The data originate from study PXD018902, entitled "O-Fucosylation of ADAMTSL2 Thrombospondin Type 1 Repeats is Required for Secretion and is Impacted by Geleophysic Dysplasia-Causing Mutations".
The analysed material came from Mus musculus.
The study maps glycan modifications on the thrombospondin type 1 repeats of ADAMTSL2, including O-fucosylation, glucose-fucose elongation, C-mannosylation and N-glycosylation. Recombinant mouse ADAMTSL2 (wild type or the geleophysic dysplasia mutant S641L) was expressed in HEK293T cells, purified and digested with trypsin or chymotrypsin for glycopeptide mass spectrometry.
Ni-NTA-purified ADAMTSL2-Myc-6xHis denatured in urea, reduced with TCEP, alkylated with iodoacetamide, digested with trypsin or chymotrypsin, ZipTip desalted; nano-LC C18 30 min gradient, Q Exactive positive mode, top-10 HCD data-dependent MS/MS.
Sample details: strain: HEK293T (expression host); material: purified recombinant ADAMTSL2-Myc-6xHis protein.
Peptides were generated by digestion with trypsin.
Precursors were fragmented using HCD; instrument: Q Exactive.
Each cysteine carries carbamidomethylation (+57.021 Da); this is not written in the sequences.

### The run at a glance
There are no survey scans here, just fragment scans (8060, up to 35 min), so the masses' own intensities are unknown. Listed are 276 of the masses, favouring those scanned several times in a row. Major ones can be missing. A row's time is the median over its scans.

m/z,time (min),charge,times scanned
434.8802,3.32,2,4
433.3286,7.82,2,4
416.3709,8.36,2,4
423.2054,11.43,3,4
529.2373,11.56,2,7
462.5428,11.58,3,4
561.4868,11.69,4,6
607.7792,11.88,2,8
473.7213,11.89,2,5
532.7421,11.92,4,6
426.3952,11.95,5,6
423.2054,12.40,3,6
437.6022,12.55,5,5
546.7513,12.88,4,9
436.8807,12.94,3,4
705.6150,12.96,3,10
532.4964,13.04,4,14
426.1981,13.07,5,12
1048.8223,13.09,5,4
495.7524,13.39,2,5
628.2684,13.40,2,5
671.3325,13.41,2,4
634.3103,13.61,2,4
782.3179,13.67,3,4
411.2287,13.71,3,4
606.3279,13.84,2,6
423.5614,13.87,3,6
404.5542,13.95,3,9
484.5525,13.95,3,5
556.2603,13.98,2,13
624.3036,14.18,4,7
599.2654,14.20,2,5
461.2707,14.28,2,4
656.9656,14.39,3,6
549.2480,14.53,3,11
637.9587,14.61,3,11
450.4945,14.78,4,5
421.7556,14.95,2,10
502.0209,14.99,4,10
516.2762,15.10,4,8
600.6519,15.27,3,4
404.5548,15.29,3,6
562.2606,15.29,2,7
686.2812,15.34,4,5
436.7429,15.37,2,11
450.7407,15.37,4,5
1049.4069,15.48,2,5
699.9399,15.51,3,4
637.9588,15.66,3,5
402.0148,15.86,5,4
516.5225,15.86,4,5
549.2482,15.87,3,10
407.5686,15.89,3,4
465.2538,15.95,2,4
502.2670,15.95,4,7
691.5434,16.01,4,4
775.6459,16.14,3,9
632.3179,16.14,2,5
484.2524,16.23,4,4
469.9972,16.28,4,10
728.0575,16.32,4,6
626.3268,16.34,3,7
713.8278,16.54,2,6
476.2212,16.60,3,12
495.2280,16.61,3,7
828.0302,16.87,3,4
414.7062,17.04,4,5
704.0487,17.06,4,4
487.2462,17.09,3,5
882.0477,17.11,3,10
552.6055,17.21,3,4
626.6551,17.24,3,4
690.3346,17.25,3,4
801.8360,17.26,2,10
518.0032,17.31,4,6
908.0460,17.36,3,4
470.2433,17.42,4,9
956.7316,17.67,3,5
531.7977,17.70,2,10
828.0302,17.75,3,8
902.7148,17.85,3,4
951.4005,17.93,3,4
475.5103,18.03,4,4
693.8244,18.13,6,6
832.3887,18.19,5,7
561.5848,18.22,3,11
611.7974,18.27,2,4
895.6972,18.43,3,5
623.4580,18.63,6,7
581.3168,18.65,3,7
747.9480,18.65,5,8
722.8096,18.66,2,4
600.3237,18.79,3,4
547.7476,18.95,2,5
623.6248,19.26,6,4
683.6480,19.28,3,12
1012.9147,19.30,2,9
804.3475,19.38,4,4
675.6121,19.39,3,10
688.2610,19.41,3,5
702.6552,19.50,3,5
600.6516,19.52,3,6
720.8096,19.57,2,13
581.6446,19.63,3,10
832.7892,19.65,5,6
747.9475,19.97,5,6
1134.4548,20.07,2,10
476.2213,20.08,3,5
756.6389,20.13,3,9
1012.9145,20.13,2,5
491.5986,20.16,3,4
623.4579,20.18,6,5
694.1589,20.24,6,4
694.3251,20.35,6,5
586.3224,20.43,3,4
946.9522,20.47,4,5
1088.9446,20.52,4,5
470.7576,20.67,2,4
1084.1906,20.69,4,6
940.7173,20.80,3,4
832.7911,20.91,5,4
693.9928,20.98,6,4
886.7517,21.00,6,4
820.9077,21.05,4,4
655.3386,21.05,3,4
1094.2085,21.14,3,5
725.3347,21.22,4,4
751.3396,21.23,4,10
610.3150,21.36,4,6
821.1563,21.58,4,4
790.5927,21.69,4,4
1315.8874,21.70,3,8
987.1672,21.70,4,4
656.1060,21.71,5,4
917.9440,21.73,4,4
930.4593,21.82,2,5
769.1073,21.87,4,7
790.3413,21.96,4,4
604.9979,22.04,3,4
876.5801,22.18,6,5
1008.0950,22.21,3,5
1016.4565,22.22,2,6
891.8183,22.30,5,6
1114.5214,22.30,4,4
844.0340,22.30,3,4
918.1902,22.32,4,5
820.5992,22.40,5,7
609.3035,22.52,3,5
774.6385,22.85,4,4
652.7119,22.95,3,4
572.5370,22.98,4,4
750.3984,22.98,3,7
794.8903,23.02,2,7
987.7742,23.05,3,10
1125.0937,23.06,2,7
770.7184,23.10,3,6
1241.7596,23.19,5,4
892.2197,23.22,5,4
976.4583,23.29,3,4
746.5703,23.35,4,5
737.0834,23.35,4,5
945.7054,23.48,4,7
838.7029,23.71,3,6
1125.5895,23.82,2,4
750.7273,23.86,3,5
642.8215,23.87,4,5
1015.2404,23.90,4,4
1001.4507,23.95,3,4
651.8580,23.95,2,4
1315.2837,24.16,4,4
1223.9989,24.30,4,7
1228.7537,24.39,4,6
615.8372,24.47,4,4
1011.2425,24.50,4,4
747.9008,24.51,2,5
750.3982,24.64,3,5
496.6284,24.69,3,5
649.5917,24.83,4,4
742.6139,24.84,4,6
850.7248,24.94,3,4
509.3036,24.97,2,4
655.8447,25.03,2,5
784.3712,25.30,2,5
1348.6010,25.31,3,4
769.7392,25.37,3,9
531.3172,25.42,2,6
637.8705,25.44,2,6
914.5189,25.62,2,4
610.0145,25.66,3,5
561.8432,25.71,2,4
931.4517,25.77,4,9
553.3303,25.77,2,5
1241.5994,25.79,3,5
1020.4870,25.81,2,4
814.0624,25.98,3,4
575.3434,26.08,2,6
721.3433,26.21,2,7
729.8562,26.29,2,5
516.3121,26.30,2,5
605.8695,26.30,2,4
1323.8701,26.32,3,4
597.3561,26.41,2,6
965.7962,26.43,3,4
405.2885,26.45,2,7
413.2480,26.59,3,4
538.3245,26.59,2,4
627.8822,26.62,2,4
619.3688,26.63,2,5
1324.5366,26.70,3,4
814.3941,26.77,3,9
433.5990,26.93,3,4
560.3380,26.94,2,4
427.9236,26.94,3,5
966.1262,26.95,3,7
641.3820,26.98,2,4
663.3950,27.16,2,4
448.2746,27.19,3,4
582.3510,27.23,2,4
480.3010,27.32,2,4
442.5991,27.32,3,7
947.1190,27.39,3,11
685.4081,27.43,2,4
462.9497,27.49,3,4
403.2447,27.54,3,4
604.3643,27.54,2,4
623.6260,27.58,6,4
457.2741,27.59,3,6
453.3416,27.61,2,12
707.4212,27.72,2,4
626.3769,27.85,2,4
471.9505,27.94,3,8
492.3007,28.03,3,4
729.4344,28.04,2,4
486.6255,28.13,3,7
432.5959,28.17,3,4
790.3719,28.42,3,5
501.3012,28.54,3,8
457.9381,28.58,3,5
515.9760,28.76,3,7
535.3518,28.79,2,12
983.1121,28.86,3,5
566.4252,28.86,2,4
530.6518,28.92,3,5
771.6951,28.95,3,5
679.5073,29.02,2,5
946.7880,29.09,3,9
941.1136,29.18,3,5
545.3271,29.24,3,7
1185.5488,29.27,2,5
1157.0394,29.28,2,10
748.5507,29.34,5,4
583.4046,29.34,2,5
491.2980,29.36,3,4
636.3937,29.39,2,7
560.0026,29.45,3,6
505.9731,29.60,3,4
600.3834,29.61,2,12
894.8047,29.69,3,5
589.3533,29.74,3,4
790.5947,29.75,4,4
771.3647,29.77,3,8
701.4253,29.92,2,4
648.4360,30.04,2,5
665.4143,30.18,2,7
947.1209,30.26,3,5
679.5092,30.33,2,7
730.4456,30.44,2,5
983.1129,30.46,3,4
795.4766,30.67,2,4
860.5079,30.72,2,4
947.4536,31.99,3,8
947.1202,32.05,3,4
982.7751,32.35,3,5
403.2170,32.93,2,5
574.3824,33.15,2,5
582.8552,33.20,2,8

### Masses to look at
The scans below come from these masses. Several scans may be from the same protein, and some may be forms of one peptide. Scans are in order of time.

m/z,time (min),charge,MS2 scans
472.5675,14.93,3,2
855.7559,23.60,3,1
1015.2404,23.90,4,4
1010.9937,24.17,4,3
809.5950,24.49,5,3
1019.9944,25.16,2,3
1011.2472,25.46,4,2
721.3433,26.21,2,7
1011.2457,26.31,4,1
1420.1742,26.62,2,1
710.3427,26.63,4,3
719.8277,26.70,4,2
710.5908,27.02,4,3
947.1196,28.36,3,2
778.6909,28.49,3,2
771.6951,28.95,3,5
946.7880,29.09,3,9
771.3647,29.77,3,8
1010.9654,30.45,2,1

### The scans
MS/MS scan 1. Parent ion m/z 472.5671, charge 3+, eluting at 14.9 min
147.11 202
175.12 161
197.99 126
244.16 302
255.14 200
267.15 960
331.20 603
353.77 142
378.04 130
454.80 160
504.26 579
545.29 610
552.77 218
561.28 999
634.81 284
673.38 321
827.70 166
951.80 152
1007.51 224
Peaks accounted for:
y1 147.11
y2 244.16
a2 267.15
y3 331.20
y9++ 504.26
y5 545.29
y10-NH3++ 552.77
y10++ 561.28
y11++ 634.81
y6 673.38
y9 1007.51
Leading candidate: FFNGNYKVDSPK
Confidence in the match: confident, 99%
Protein: ADAMTS-like protein 2 (Adamtsl2, Q7TSK7)

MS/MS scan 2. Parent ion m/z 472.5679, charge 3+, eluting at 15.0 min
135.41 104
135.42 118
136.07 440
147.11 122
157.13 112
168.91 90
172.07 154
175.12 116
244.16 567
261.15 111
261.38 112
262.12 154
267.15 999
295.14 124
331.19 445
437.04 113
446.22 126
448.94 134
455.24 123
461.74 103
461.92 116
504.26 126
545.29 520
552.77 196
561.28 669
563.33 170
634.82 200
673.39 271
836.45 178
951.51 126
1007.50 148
Same precursor as scan 1 and at about the same time. The peaks in common include that scan's y2, y3, y5, y6, y9, y9++, y10++ and y11++.
Peaks accounted for:
Imm-Y 136.07
y1 147.11
internal NG 172.07
y2 244.16
internal FN 262.12
a2 267.15
b2 295.14
y3 331.19
y4 446.22
y9++ 504.26
y5 545.29
y10-NH3++ 552.77
y10++ 561.28
y11++ 634.82
y6 673.39
y7 836.45
y9 1007.50
Leading candidate: FFNGNYKVDSPK
Confidence in the match: confident, 99%
Protein: ADAMTS-like protein 2 (Adamtsl2, Q7TSK7)

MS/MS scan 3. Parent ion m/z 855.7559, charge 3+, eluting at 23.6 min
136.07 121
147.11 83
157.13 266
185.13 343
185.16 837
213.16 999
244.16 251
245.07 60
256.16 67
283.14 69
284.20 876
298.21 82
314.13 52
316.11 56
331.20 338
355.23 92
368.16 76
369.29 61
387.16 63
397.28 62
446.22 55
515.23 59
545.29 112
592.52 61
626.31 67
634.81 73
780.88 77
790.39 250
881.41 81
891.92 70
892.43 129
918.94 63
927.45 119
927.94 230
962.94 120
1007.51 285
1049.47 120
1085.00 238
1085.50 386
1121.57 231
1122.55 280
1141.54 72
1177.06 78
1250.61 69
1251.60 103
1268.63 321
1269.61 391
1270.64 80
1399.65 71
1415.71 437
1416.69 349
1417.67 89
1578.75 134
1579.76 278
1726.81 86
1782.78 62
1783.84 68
Relative to scan 2, this peptide measures about 1149.56 Da heavier. The peaks in common include that scan's y1, y2, y3, y4, y5, y9 and y11++.
Peaks accounted for:
Imm-Y 136.07
y1 147.11
internal LA-CO 157.13
internal LA 185.13
a2 185.16
b2 213.16
y2 244.16
internal DE 245.07
internal ALA 256.16
b3 284.20
internal LAL 298.21
internal ADE 316.11
y3 331.20
internal GFY 368.16
a4 369.29
b4 397.28
y4 446.22
internal GFYF 515.23
y5 545.29
y11-NH3++ 626.31
y11++ 634.81
y13-H2O++ 780.88
y15++ 891.92
y15++ iso1 892.43
y16-NH3++ 918.94
y16++ 927.45
y16++ iso1 927.94
y9 1007.51
y18++ 1049.47
y19++ 1085.00
y19++ iso1 1085.50
y10 1121.57
y20++ 1141.54
y21++ 1177.06
y11-H2O 1250.61
y11-NH3 1251.60
y11 1268.63
y12 1415.71
y13 1578.75
Leading candidate: VLALADEAGFYFFNGNYKVDSPK
Confidence in the match: confident, 99%
Protein: ADAMTS-like protein 2 (Adamtsl2, Q7TSK7)

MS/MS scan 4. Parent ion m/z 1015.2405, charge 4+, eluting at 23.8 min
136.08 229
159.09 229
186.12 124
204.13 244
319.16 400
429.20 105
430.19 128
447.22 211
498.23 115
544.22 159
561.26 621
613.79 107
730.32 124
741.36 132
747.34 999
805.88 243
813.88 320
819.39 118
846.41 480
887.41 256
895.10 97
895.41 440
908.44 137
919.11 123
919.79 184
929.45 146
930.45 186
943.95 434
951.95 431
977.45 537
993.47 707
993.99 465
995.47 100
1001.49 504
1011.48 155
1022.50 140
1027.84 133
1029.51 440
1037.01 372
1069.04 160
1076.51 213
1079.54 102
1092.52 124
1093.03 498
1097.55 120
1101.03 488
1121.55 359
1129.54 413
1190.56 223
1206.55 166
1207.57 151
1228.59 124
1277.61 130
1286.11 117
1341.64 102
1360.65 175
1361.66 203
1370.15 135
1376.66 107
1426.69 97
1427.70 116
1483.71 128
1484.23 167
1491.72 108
Peaks accounted for:
Imm-Y 136.08
Imm-W 159.09
y2-H2O 186.12
y2 204.13
y3 319.16
y4-H2O 429.20
y4-NH3 430.19
y4 447.22
internal PTNQG 498.23
y5 561.26
b9++ 613.79
y6-NH3 730.32
y6 747.34
b13++ 813.88
b21+++ 819.39
y7 846.41
b14++ 895.41
b24+++ 919.11
y17++ 929.45
b15++ 951.95
y8 977.45
y18++ 993.47
b16++ 1001.49
b27+++ 1027.84
b17++ 1037.01
y9 1076.51
b18-NH3++ 1092.52
b18++ 1101.03
b19++ 1129.54
y10 1190.56
b21++ 1228.59
y12 1360.65
y12 iso1 1361.66
b26++ 1491.72
Leading candidate: YRRPM[Oxidation]DVYETGIEYIVAQGPTNQGLNVMVWNQN[Deamidated]GK
Confidence in the match: confident, 98%
Protein: ADAMTS-like protein 2 (Adamtsl2, Q7TSK7)

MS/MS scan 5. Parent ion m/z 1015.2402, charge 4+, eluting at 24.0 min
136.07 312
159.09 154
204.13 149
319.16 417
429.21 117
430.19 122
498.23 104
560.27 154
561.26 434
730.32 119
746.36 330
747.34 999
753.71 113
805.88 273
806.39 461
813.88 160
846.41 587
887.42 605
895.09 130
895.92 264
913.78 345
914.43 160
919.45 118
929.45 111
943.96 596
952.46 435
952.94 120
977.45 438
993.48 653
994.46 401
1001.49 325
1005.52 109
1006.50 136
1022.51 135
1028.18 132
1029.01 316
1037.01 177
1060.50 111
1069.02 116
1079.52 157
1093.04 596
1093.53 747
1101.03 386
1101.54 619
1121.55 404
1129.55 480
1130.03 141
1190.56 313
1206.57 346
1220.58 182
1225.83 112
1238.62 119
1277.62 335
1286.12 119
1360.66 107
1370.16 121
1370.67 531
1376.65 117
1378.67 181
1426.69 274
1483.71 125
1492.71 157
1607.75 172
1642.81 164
Same precursor as scan 4 and at about the same time. A modification may sit on another residue here, which would move the fragments between the two sites. The peaks in common include scan 4's y2, y3, y5, y6 and y7.
Peaks accounted for:
Imm-Y 136.07
Imm-W 159.09
y2 204.13
y3 319.16
y4-H2O 429.21
y4-NH3 430.19
internal PTNQG 498.23
y5 561.26
y6-NH3 730.32
y6 747.34
b13++ 805.88
y7 846.41
b14++ 887.42
b24+++ 913.78
y8-CH4SO 929.45
b15++ 943.96
b16++ 993.48
y18++ 1001.49
b27+++ 1022.51
b17++ 1029.01
y19++ 1037.01
b18++ 1093.04
b19++ 1121.55
y10 1206.57
b21++ 1220.58
b22++ 1277.62
b24++ 1370.16
y12 1376.65
b25++ 1426.69
b26++ 1483.71
Leading candidate: YRRPMDVYETGIEYIVAQGPTNQGLNVM[Oxidation]VWNQN[Deamidated]GK
Confidence in the match: confident, 98%
Protein: ADAMTS-like protein 2 (Adamtsl2, Q7TSK7)

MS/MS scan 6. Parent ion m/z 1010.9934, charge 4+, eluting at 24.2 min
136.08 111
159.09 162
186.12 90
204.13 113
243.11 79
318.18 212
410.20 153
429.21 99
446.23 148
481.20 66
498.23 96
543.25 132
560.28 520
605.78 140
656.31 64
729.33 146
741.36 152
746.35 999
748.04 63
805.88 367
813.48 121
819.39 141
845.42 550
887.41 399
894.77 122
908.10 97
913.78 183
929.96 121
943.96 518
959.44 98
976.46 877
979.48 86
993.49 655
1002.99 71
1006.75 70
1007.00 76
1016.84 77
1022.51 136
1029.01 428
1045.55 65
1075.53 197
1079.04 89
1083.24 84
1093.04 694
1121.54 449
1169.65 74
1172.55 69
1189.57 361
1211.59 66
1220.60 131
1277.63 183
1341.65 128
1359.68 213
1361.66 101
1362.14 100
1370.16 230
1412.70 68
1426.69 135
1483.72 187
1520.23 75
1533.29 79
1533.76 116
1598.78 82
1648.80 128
Relative to scan 5, this peptide measures about 16.99 Da lighter. The peaks in common include that scan's b21++, b22++, b24++, b24+++, b25++, b26++, b27+++ and y2. Moved by the same mass: scan 5's y10 to 1189.57, y12 to 1359.68.
Peaks accounted for:
Imm-Y 136.08
Imm-W 159.09
y2-H2O 186.12
y2 204.13
internal NQ 243.11
y3 318.18
b6++ 410.20
y4-NH3 429.21
y4 446.23
internal PTNQG 498.23
y5-NH3 543.25
y5 560.28
b9++ 605.78
b10++ 656.31
y6-NH3 729.33
b12++ 741.36
y6 746.35
b19+++ 748.04
b13++ 805.88
b6 819.39
y7 845.42
b14++ 887.41
b23+++ 894.77
b24+++ 913.78
b15++ 943.96
y8-NH3 959.44
y8 976.46
b16++ 993.49
b27+++ 1022.51
b17++ 1029.01
y9 1075.53
b18++ 1093.04
b19++ 1121.54
y10-NH3 1172.55
y10 1189.57
b21-H2O++ 1211.59
b21++ 1220.60
b22++ 1277.63
b23++ 1341.65
y12 1359.68
b24++ 1370.16
b25++ 1426.69
b26++ 1483.72
b28++ 1598.78
Leading candidate: YRRPMDVYETGIEYIVAQGPTNQGLNVMVWNQNGK
Confidence in the match: confident, 99%
Protein: ADAMTS-like protein 2 (Adamtsl2, Q7TSK7)

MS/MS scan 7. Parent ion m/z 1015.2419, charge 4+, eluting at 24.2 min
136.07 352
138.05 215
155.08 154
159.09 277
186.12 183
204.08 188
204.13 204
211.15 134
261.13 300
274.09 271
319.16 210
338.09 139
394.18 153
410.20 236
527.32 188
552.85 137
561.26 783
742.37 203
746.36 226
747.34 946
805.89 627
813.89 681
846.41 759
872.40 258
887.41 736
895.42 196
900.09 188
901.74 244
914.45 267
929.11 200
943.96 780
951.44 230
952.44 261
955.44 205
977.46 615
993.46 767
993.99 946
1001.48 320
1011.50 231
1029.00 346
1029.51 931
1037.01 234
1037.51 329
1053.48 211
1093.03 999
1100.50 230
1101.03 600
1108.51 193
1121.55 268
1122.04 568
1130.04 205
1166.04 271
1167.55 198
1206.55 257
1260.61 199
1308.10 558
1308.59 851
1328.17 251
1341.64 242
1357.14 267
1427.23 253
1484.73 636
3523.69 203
Same precursor as scan 4 and at about the same time. A modification may sit on another residue here, which would move the fragments between the two sites. The peaks in common include that scan's y2, y3, y5, y6 and y7.
Peaks accounted for:
Imm-Y 136.07
internal GP 155.08
Imm-W 159.09
y2-H2O 186.12
y2 204.13
y3 319.16
b6++ 410.20
y5 561.26
y6 747.34
b13++ 805.89
y7 846.41
b14++ 887.41
b15++ 943.96
y8 993.46
y18++ 1001.48
b17++ 1029.00
y19++ 1037.01
y19++ iso1 1037.51
b18++ 1093.03
b19++ 1121.55
y10 1206.55
b23++ 1341.64
Leading candidate: YRRPMDVYETGIEYIVAQGPTNQGLNVM[Oxidation]VWNQN[Deamidated]GK
Confidence in the match: fairly confident, 90%
Protein: ADAMTS-like protein 2 (Adamtsl2, Q7TSK7)

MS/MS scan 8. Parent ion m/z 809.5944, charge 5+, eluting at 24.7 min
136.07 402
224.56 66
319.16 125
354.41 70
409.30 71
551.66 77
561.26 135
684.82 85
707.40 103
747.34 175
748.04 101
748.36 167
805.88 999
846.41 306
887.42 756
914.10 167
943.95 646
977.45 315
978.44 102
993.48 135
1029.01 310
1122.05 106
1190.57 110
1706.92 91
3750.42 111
Peaks accounted for:
Imm-Y 136.07
y3 319.16
y5 561.26
b11++ 684.82
y6 747.34
b19+++ 748.04
b13++ 805.88
y7 846.41
b14++ 887.42
b15++ 943.95
y8 977.45
b16++ 993.48
b17++ 1029.01
y10 1190.57
Leading candidate: YRRPMDVYETGIEYIVAQGPTNQGLNVMVWNQN[Deamidated]GK via the M+2 peak
Confidence in the match: fairly confident, 85%
Lower-ranked matches: something unlisted (doubtful, 15%)
Protein: ADAMTS-like protein 2 (Adamtsl2, Q7TSK7)

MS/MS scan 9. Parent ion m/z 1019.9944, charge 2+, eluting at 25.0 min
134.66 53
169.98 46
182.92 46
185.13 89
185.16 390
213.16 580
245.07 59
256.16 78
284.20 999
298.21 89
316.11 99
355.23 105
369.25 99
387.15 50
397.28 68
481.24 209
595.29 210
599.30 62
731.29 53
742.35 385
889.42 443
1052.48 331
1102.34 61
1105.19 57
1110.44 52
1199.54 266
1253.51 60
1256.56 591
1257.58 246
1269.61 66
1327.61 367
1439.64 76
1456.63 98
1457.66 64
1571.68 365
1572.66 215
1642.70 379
Relative to scan 3, the neutral mass is about 526.27 Da lighter. Shared peaks include scan 3's b2, b3 and b4. Moved by the same mass: that scan's y9 to 481.24 (y4 here), y10 to 595.29 (y5 here), y11 to 742.35 (y6 here), y12 to 889.42 (y7 here), y13 to 1052.48 (y8 here).
Peaks accounted for:
internal LA 185.13
a2 185.16
b2 213.16
internal DE 245.07
internal ALA 256.16
b3 284.20
internal LAL 298.21
internal ADE 316.11
internal LALA 369.25
b4 397.28
y4 481.24
y5 595.29
y6 742.35
y7 889.42
y8 1052.48
y9 1199.54
y10 1256.56
y11 1327.61
y12-NH3 1439.64
y12 1456.63
y13 1571.68
y14 1642.70
Leading candidate: VLALADEAGFYFFNGNYK
Confidence in the match: confident, 99%
Protein: ADAMTS-like protein 2 (Adamtsl2, Q7TSK7)

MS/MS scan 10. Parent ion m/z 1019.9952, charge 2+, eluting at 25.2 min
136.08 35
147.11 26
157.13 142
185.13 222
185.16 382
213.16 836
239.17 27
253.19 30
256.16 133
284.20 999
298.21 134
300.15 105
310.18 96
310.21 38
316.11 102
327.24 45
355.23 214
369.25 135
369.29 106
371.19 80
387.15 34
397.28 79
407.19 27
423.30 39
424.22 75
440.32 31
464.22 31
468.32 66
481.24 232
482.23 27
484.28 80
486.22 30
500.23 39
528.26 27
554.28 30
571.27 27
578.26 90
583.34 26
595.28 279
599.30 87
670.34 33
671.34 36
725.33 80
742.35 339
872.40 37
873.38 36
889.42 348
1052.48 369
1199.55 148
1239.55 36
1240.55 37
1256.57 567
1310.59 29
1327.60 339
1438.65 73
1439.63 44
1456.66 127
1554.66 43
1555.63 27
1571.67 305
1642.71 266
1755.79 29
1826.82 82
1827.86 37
Same precursor as scan 9 and at about the same time. Recurring here: that scan's y7, y8, y9, y10, y11, y12, y13 and y14.
Peaks accounted for:
Imm-Y 136.08
y1 147.11
internal LA-CO 157.13
internal LA 185.13
a2 185.16
b2 213.16
internal ALA 256.16
b3 284.20
internal LAL 298.21
internal LAD 300.15
y2 310.18
internal ADE 316.11
internal LALA 369.25
a4 369.29
internal ALAD 371.19
internal ADEA 387.15
b4 397.28
y3-NH3 407.19
y3 424.22
a5 440.32
y4-NH3 464.22
b5 468.32
y4 481.24
y5-NH3 578.26
b6 583.34
y5 595.28
y6-NH3 725.33
y6 742.35
y7-NH3 872.40
y7 889.42
y8 1052.48
y9 1199.55
y10-NH3 1239.55
y10-NH3 iso1 1240.55
y10 1256.57
y11-NH3 1310.59
y11 1327.60
y12-H2O 1438.65
y12-NH3 1439.63
y12 1456.66
y13-NH3 1554.66
y13 1571.67
y14 1642.71
y15 1755.79
y16 1826.82
Leading candidate: VLALADEAGFYFFNGNYK
Confidence in the match: confident, 99%
Protein: ADAMTS-like protein 2 (Adamtsl2, Q7TSK7)

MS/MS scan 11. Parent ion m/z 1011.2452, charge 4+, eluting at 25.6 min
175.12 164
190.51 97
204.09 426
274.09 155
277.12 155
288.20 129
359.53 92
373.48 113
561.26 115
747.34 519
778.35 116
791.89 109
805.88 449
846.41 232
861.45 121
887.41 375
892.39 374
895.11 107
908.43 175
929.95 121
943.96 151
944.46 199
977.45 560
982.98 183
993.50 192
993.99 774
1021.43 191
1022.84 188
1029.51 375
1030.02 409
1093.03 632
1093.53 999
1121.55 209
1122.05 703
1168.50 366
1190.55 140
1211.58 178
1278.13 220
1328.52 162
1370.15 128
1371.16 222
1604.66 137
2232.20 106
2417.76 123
Relative to scan 6, this peptide measures about 1.01 Da heavier. Recurring here: that scan's b13++, b14++, b15++, b16++, b18++, b19++ and b24++. Shifted by that mass: scan 6's y6 to 747.34, y8 to 977.45.
Peaks accounted for:
y5 561.26
y6 747.34
b13++ 805.88
y7 846.41
b14++ 887.41
b15++ 943.96
b15++ iso1 944.46
y8 977.45
b16++ 993.50
b18++ 1093.03
b18++ iso1 1093.53
b19++ 1121.55
y10 1190.55
b21-H2O++ 1211.58
b24++ 1370.15
Leading candidate: YRRPMDVYETGIEYIVAQGPTNQGLNVMVWNQN[Deamidated]GK
Confidence in the match: leaning, 65%
Lower-ranked matches: YRRPMDVYETGIEYIVAQGPTNQGLNVMVWN[Deamidated]QNGK (doubtful, 20%)
These differ only in where the modification sits.
Protein: ADAMTS-like protein 2 (Adamtsl2, Q7TSK7)

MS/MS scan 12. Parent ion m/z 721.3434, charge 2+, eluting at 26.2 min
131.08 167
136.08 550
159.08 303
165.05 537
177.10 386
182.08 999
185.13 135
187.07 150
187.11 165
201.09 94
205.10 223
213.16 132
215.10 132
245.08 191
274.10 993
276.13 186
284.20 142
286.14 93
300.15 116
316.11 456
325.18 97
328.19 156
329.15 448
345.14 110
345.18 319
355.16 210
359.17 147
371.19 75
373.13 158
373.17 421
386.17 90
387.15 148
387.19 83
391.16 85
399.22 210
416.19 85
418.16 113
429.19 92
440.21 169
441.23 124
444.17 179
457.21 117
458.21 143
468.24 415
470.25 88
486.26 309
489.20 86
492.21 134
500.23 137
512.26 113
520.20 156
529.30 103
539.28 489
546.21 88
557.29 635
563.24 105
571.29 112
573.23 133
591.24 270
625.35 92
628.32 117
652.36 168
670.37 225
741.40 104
Peaks accounted for:
a2 131.08
Imm-Y 136.08
b2 159.08
internal GF-CO 177.10
y1 182.08
internal LA 185.13
internal AD 187.07
internal DV-CO 187.11
internal EA 201.09
internal GF 205.10
internal VL 213.16
internal DV 215.10
internal DE 245.08
b3 274.10
internal AGF 276.13
internal VLA 284.20
internal ADV 286.14
internal LAD 300.15
internal ADE 316.11
internal DVL 328.19
y2 329.15
a4 345.18
b4-H2O 355.16
internal ALAD 371.19
internal DEAG 373.13
b4 373.17
y3 386.17
internal ADVL 399.22
internal LADE 429.19
y4 457.21
b5-H2O 468.24
b5 486.26
b6-H2O 539.28
b6 557.29
b7-H2O 652.36
b7 670.37
b8 741.40
Leading candidate: SADVLALADEAGFY
Confidence in the match: confident, 99%
Protein: ADAMTS-like protein 2 (Adamtsl2, Q7TSK7)

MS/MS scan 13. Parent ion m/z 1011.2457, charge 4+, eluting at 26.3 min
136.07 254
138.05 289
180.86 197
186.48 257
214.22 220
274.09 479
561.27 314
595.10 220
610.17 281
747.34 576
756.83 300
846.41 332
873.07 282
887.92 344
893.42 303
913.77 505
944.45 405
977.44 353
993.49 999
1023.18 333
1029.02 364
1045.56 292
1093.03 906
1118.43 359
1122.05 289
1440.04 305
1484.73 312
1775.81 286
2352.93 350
Peaks accounted for:
Imm-Y 136.07
y5 561.27
y6 747.34
y7 846.41
b24+++ 913.77
y8 977.44
b16++ 993.49
b17++ 1029.02
b18++ 1093.03
Leading candidate: YRRPMDVYETGIEYIVAQGPTNQGLNVMVWNQN[Deamidated]GK
Confidence in the match: tentative, 45%
Lower-ranked matches: YRRPMDVYETGIEYIVAQGPTNQGLNVMVWN[Deamidated]QNGK (doubtful, 15%); something unlisted (tentative, 40%)
These differ only in where the modification sits.
Protein: ADAMTS-like protein 2 (Adamtsl2, Q7TSK7), if the peptide is right

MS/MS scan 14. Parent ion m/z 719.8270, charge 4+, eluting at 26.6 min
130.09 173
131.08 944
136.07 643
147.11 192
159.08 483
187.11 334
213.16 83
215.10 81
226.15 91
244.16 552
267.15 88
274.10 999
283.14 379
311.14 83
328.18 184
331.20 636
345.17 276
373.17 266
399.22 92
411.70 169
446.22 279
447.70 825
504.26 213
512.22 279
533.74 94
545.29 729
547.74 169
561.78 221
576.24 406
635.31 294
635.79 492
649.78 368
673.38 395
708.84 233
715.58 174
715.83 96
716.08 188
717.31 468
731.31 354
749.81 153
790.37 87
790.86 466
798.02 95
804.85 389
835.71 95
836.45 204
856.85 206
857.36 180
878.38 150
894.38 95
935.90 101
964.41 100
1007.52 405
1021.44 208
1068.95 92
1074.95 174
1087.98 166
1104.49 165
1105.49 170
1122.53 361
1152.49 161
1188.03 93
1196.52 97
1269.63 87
Peaks accounted for:
y1-NH3 130.09
a2 131.08
Imm-Y 136.07
y1 147.11
b2 159.08
internal VL 213.16
y4-NH3++ 215.10
y2-H2O 226.15
y2 244.16
b3 274.10
internal FY-CO 283.14
internal FY 311.14
internal DVL 328.18
y3 331.20
a4 345.17
b4 373.17
internal ADVL 399.22
y4 446.22
y9++ 504.26
y5 545.29
y6 673.38
prec-NH3++++ 715.58
prec-NH3++++ iso1 715.83
prec-NH3++++ iso2 716.08
y7 836.45
b9 894.38
y9 1007.52
Leading candidate: SADVLALADEAGFYFFNGNYKVDSPK and a calcium ion in place of two protons (+37.947 Da), position not fixed by the fragments
Confidence in the match: tentative, 40%
Lower-ranked matches: something unlisted (tentative, 60%)
Protein: ADAMTS-like protein 2 (Adamtsl2, Q7TSK7), if the peptide is right

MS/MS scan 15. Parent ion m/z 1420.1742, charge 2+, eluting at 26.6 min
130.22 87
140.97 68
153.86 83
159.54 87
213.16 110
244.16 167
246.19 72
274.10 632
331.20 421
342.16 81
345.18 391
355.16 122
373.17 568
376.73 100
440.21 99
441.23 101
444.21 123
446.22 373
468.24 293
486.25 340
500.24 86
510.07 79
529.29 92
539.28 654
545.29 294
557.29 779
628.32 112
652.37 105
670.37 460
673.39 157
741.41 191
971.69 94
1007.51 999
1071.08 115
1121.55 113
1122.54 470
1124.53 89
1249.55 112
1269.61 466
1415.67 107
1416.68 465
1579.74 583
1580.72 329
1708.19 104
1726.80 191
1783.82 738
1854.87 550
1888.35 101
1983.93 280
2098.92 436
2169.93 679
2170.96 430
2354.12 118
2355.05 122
Against scan 3, the neutral mass is about 274.09 Da heavier. Recurring here: that scan's y2, y3, y4, y5 and y9.
Peaks accounted for:
internal VL 213.16
y2 244.16
b3 274.10
y3 331.20
a4 345.18
b4-H2O 355.16
b4 373.17
y4 446.22
b5-H2O 468.24
b5 486.25
b6-H2O 539.28
y5 545.29
b6 557.29
b7-H2O 652.37
b7 670.37
y6 673.39
b8 741.41
y9 1007.51
y10 1122.54
y11 1269.61
y12 1416.68
y13 1579.74
y14 1726.80
y15 1783.82
y16 1854.87
y17 1983.93
y18 2098.92
y21 2354.12
Leading candidate: SADVLALADEAGFYFFN[Deamidated]GNYKVDSPK
Confidence in the match: confident, 98%
Protein: ADAMTS-like protein 2 (Adamtsl2, Q7TSK7)

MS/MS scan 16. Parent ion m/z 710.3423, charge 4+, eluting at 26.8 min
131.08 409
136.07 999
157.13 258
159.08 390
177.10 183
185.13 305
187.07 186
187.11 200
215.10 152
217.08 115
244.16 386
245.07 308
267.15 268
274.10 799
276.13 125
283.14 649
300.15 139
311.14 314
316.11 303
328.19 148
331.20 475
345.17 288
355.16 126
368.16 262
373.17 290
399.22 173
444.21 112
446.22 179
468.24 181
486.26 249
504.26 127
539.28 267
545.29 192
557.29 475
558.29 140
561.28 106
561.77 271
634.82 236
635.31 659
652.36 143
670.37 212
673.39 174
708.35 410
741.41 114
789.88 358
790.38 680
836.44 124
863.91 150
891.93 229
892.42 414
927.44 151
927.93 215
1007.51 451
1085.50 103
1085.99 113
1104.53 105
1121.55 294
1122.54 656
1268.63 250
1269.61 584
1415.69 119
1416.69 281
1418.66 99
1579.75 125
Compared with scan 15, the neutral mass is about 0.99 Da lighter. Recurring here: that scan's b7, b8, y2, y3, y4, y5, y6 and y9. Shifted by that mass: scan 15's y10 to 1121.55, y11 to 1268.63, y12 to 1415.69.
Peaks accounted for:
a2 131.08
Imm-Y 136.07
internal LA-CO 157.13
b2 159.08
internal LA 185.13
internal AD 187.07
y4-NH3++ 215.10
internal DE-CO 217.08
y2 244.16
internal DE 245.07
b3 274.10
internal AGF 276.13
internal FY-CO 283.14
internal LAD 300.15
internal FY 311.14
internal ADE 316.11
y6-H2O++ 328.19
y3 331.20
a4 345.17
b4-H2O 355.16
internal GFY 368.16
b4 373.17
internal ADVL 399.22
y4 446.22
b5-H2O 468.24
b5 486.26
y9++ 504.26
b6-H2O 539.28
y5 545.29
b6 557.29
y10++ 561.28
y11++ 634.82
b7-H2O 652.36
b7 670.37
y6 673.39
y12++ 708.35
b8 741.41
y13++ 789.88
y13++ iso1 790.38
y7 836.44
y15++ 891.93
y15++ iso1 892.42
y16++ 927.44
y9 1007.51
y10-NH3 1104.53
y10 1121.55
y11 1268.63
y12 1415.69
Leading candidate: SADVLALADEAGFYFFNGNYKVDSPK
Confidence in the match: confident, 99%
Protein: ADAMTS-like protein 2 (Adamtsl2, Q7TSK7)

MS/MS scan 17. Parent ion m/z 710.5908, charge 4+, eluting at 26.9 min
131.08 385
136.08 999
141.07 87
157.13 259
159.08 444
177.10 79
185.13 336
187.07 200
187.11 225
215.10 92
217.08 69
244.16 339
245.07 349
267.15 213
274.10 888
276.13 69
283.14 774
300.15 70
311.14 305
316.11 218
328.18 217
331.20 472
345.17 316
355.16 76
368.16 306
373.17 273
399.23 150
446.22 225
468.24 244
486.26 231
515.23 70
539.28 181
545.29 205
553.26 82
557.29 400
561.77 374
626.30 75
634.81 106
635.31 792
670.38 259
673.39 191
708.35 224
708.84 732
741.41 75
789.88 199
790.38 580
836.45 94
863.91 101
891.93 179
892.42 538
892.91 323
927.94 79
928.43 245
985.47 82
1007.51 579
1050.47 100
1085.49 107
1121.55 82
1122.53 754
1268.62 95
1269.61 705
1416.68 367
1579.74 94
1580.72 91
Same neutral mass as scan 15, at another charge and at about the same time. Recurring here: scan 15's y4, y5, y6, y9, y10, y11, y12 and y13.
Peaks accounted for:
a2 131.08
Imm-Y 136.08
b2-H2O 141.07
internal LA-CO 157.13
b2 159.08
internal LA 185.13
internal AD 187.07
y4-NH3++ 215.10
internal DE-CO 217.08
y2 244.16
internal DE 245.07
b3 274.10
internal AGF 276.13
internal FY-CO 283.14
internal LAD 300.15
internal FY 311.14
internal ADE 316.11
internal DVL 328.18
y3 331.20
a4 345.17
b4-H2O 355.16
internal GFY 368.16
b4 373.17
internal ADVL 399.23
y4 446.22
b5-H2O 468.24
b5 486.26
internal GFYF 515.23
b6-H2O 539.28
y5 545.29
y10-NH3++ 553.26
b6 557.29
y10++ 561.77
y11-H2O++ 626.30
y11++ 635.31
b7 670.38
y6 673.39
y12++ 708.84
b8 741.41
y13++ 790.38
y7 836.45
y14++ 863.91
y15++ 892.42
y16++ 927.94
b10 985.47
y9 1007.51
y19++ 1085.49
y10 1122.53
y11 1269.61
y12 1416.68
y13 1579.74
Leading candidate: SADVLALADEAGFYFFN[Deamidated]GNYKVDSPK
Confidence in the match: confident, 98%
Protein: ADAMTS-like protein 2 (Adamtsl2, Q7TSK7)

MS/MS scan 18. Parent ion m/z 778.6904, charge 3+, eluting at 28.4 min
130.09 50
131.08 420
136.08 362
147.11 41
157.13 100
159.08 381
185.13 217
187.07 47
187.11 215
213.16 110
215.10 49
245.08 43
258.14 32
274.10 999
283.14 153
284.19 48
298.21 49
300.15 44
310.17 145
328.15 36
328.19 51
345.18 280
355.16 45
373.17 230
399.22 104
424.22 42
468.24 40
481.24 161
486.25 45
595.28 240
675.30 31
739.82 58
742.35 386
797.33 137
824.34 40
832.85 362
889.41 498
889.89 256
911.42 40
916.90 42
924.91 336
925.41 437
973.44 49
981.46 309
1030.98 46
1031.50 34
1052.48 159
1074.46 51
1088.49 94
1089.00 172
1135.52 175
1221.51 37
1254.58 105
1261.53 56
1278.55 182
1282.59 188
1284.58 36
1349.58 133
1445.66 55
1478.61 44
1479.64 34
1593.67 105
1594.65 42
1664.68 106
Peaks accounted for: no assignments
Leading candidate: none found

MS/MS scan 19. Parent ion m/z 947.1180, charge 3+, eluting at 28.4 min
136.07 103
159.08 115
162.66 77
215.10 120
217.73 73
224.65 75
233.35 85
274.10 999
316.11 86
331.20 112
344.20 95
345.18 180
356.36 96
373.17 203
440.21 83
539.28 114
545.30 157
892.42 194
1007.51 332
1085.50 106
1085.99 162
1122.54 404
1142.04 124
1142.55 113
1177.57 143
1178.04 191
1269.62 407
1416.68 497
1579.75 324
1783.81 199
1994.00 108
The same neutral mass as scan 15, in a different charge state, but 2 min later. The peaks in common include that scan's y3, y5, y9, y10, y11, y12, y13 and y15.
Peaks accounted for:
Imm-Y 136.07
b2 159.08
y4-NH3++ 215.10
b3 274.10
internal ADE 316.11
y3 331.20
a4 345.18
b4 373.17
b6-H2O 539.28
y5 545.30
y15++ 892.42
y9 1007.51
y19++ 1085.50
y19++ iso1 1085.99
y10 1122.54
y20++ 1142.04
y21++ 1177.57
y11 1269.62
y12 1416.68
y13 1579.75
y15 1783.81
Leading candidate: SADVLALADEAGFYFFN[Deamidated]GNYKVDSPK
Confidence in the match: confident, 98%
Protein: ADAMTS-like protein 2 (Adamtsl2, Q7TSK7)

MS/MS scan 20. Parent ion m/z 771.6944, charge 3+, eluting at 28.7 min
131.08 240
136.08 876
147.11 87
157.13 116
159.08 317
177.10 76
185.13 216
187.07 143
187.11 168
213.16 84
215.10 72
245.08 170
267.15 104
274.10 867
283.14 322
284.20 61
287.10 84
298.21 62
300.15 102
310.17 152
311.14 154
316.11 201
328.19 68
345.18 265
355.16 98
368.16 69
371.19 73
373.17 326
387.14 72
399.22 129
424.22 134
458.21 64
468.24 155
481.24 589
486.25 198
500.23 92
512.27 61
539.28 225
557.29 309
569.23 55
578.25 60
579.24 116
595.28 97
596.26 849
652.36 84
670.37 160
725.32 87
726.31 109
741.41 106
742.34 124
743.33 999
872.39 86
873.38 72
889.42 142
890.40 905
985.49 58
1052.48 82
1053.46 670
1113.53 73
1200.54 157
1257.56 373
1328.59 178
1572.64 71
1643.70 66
Against scan 19, this peptide measures about 526.27 Da lighter. Shared peaks include scan 19's b2, b3 and b4. Moved by the same mass: that scan's y9 to 481.24 (y4 here), y10 to 596.26 (y5 here), y12 to 890.40 (y7 here), y13 to 1053.46 (y8 here), y15 to 1257.56 (y10 here).
Peaks accounted for:
a2 131.08
Imm-Y 136.08
y1 147.11
internal LA-CO 157.13
b2 159.08
internal LA 185.13
internal AD 187.07
internal DV-CO 187.11
internal VL 213.16
internal DV 215.10
internal DE 245.08
b3 274.10
internal FY-CO 283.14
internal VLA 284.20
internal N[Deamidated]GN 287.10
internal LAL 298.21
internal LAD 300.15
y2 310.17
internal FY 311.14
internal ADE 316.11
internal DVL 328.19
a4 345.18
b4-H2O 355.16
internal GFY 368.16
internal ALAD 371.19
b4 373.17
internal ADVL 399.22
y3 424.22
internal FYF 458.21
b5-H2O 468.24
y4 481.24
b5 486.25
b6-H2O 539.28
b6 557.29
y5-NH3 579.24
y5 596.26
b7-H2O 652.36
b7 670.37
y6-NH3 726.31
b8 741.41
y6 743.33
y7 890.40
b10 985.49
y8 1053.46
b12 1113.53
y9 1200.54
y10 1257.56
y11 1328.59
y14 1643.70
Leading candidate: SADVLALADEAGFYFFN[Deamidated]GNYK
Confidence in the match: confident, 98%
Protein: ADAMTS-like protein 2 (Adamtsl2, Q7TSK7)

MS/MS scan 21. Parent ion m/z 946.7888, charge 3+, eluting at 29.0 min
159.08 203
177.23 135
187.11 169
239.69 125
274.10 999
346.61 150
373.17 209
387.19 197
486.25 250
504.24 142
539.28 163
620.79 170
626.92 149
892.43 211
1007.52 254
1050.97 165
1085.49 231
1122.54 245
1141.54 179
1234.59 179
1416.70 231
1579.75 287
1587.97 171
Same neutral mass as scan 16, at another charge, but 2 min later. Recurring here: that scan's b2, b3, b4, b5 and y9.
Peaks accounted for:
b2 159.08
b3 274.10
b4 373.17
b5 486.25
b6-H2O 539.28
y9 1007.52
y20++ 1141.54
Leading candidate: SADVLALADEAGFYFFNGNYKVDSPK
Confidence in the match: tentative, 60%
Lower-ranked matches: something unlisted (tentative, 40%)
Protein: ADAMTS-like protein 2 (Adamtsl2, Q7TSK7), if the peptide is right

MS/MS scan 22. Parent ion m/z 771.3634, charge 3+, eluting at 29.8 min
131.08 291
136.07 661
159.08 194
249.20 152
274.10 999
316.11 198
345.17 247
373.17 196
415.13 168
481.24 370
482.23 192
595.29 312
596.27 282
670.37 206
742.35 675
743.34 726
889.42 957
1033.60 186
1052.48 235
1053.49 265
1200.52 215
Against scan 20, this peptide measures about 0.99 Da lighter. Shared peaks include that scan's b2, b3, b4, b7 and y4. Shifted by that mass: that scan's y6 to 742.35, y7 to 889.42, y8 to 1052.48.
Peaks accounted for:
a2 131.08
Imm-Y 136.07
b2 159.08
b3 274.10
internal ADE 316.11
a4 345.17
b4 373.17
y4 481.24
y5 595.29
b7 670.37
y6 742.35
y7 889.42
y8 1052.48
y8 iso1 1053.49
Leading candidate: SADVLALADEAGFYFFNGNYK
Confidence in the match: fairly confident, 90%
Protein: ADAMTS-like protein 2 (Adamtsl2, Q7TSK7)

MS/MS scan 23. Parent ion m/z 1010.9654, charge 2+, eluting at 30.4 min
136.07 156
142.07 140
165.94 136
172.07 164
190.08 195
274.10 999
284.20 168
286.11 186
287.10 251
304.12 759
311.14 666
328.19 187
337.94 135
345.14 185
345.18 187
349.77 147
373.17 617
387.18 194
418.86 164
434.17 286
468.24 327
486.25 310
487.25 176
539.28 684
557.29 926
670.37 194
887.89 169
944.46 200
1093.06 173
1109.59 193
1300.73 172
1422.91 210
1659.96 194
Relative to scan 22, the neutral mass is about 291.15 Da lighter. The peaks in common include scan 22's b3, b4 and b7. Moved by the same mass: scan 22's y4 to 190.08 (y2 here).
Peaks accounted for:
Imm-Y 136.07
y2-H2O 172.07
y2 190.08
b3 274.10
y3-H2O 286.11
y3-NH3 287.10
y3 304.12
internal FY 311.14
internal DVL 328.19
a4 345.18
b4 373.17
y4-NH3 434.17
b5-H2O 468.24
b5 486.25
b6-H2O 539.28
b6 557.29
b7 670.37
Leading candidate: SADVLALADEAGFYFFNGN
Confidence in the match: fairly confident, 90%
Protein: ADAMTS-like protein 2 (Adamtsl2, Q7TSK7)

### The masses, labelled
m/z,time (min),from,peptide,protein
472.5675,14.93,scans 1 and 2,FFNGNYKVDSPK,Adamtsl2
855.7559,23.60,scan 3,VLALADEAGFYFFNGNYKVDSPK,Adamtsl2
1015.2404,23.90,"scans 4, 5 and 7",YRRPM[Oxidation]DVYETGIEYIVAQGPTNQGLNVMVWNQN[Deamidated]GK,Adamtsl2
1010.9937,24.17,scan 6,YRRPMDVYETGIEYIVAQGPTNQGLNVMVWNQNGK,Adamtsl2
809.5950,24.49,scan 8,YRRPMDVYETGIEYIVAQGPTNQGLNVMVWNQN[Deamidated]GK via the M+2 peak,Adamtsl2
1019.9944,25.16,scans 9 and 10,VLALADEAGFYFFNGNYK,Adamtsl2
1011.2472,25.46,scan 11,YRRPMDVYETGIEYIVAQGPTNQGLNVMVWNQN[Deamidated]GK (site uncertain),Adamtsl2
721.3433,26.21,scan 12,SADVLALADEAGFY,Adamtsl2
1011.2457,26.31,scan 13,YRRPMDVYETGIEYIVAQGPTNQGLNVMVWNQN[Deamidated]GK (only a guess),"Adamtsl2, if the peptide is right"
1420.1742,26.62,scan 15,SADVLALADEAGFYFFN[Deamidated]GNYKVDSPK,Adamtsl2
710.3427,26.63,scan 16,SADVLALADEAGFYFFNGNYKVDSPK,Adamtsl2
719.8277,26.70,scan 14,SADVLALADEAGFYFFNGNYKVDSPK with a calcium ion in place of two protons (+37.947 Da) (unlocalised) (only a guess),"Adamtsl2, if the peptide is right"
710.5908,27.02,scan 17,SADVLALADEAGFYFFN[Deamidated]GNYKVDSPK,Adamtsl2
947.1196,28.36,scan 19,SADVLALADEAGFYFFN[Deamidated]GNYKVDSPK,Adamtsl2
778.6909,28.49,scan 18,unassigned,-
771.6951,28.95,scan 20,SADVLALADEAGFYFFN[Deamidated]GNYK,Adamtsl2
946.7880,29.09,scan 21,SADVLALADEAGFYFFNGNYKVDSPK (uncertain),"Adamtsl2, if the peptide is right"
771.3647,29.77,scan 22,SADVLALADEAGFYFFNGNYK,Adamtsl2
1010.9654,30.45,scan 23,SADVLALADEAGFYFFNGN,Adamtsl2

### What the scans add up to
- Scans 1, 2, 3, 4, 5, 6, 7, 8, 9, 10, 11, 12, 15, 16, 17, 19, 20, 22 and 23: 8 peptides of ADAMTS-like protein 2 (Adamtsl2, Q7TSK7). These scans cover residues 250-275 and 286-320 of its 957 residues. Scans 13, 14 and 21 may belong here too.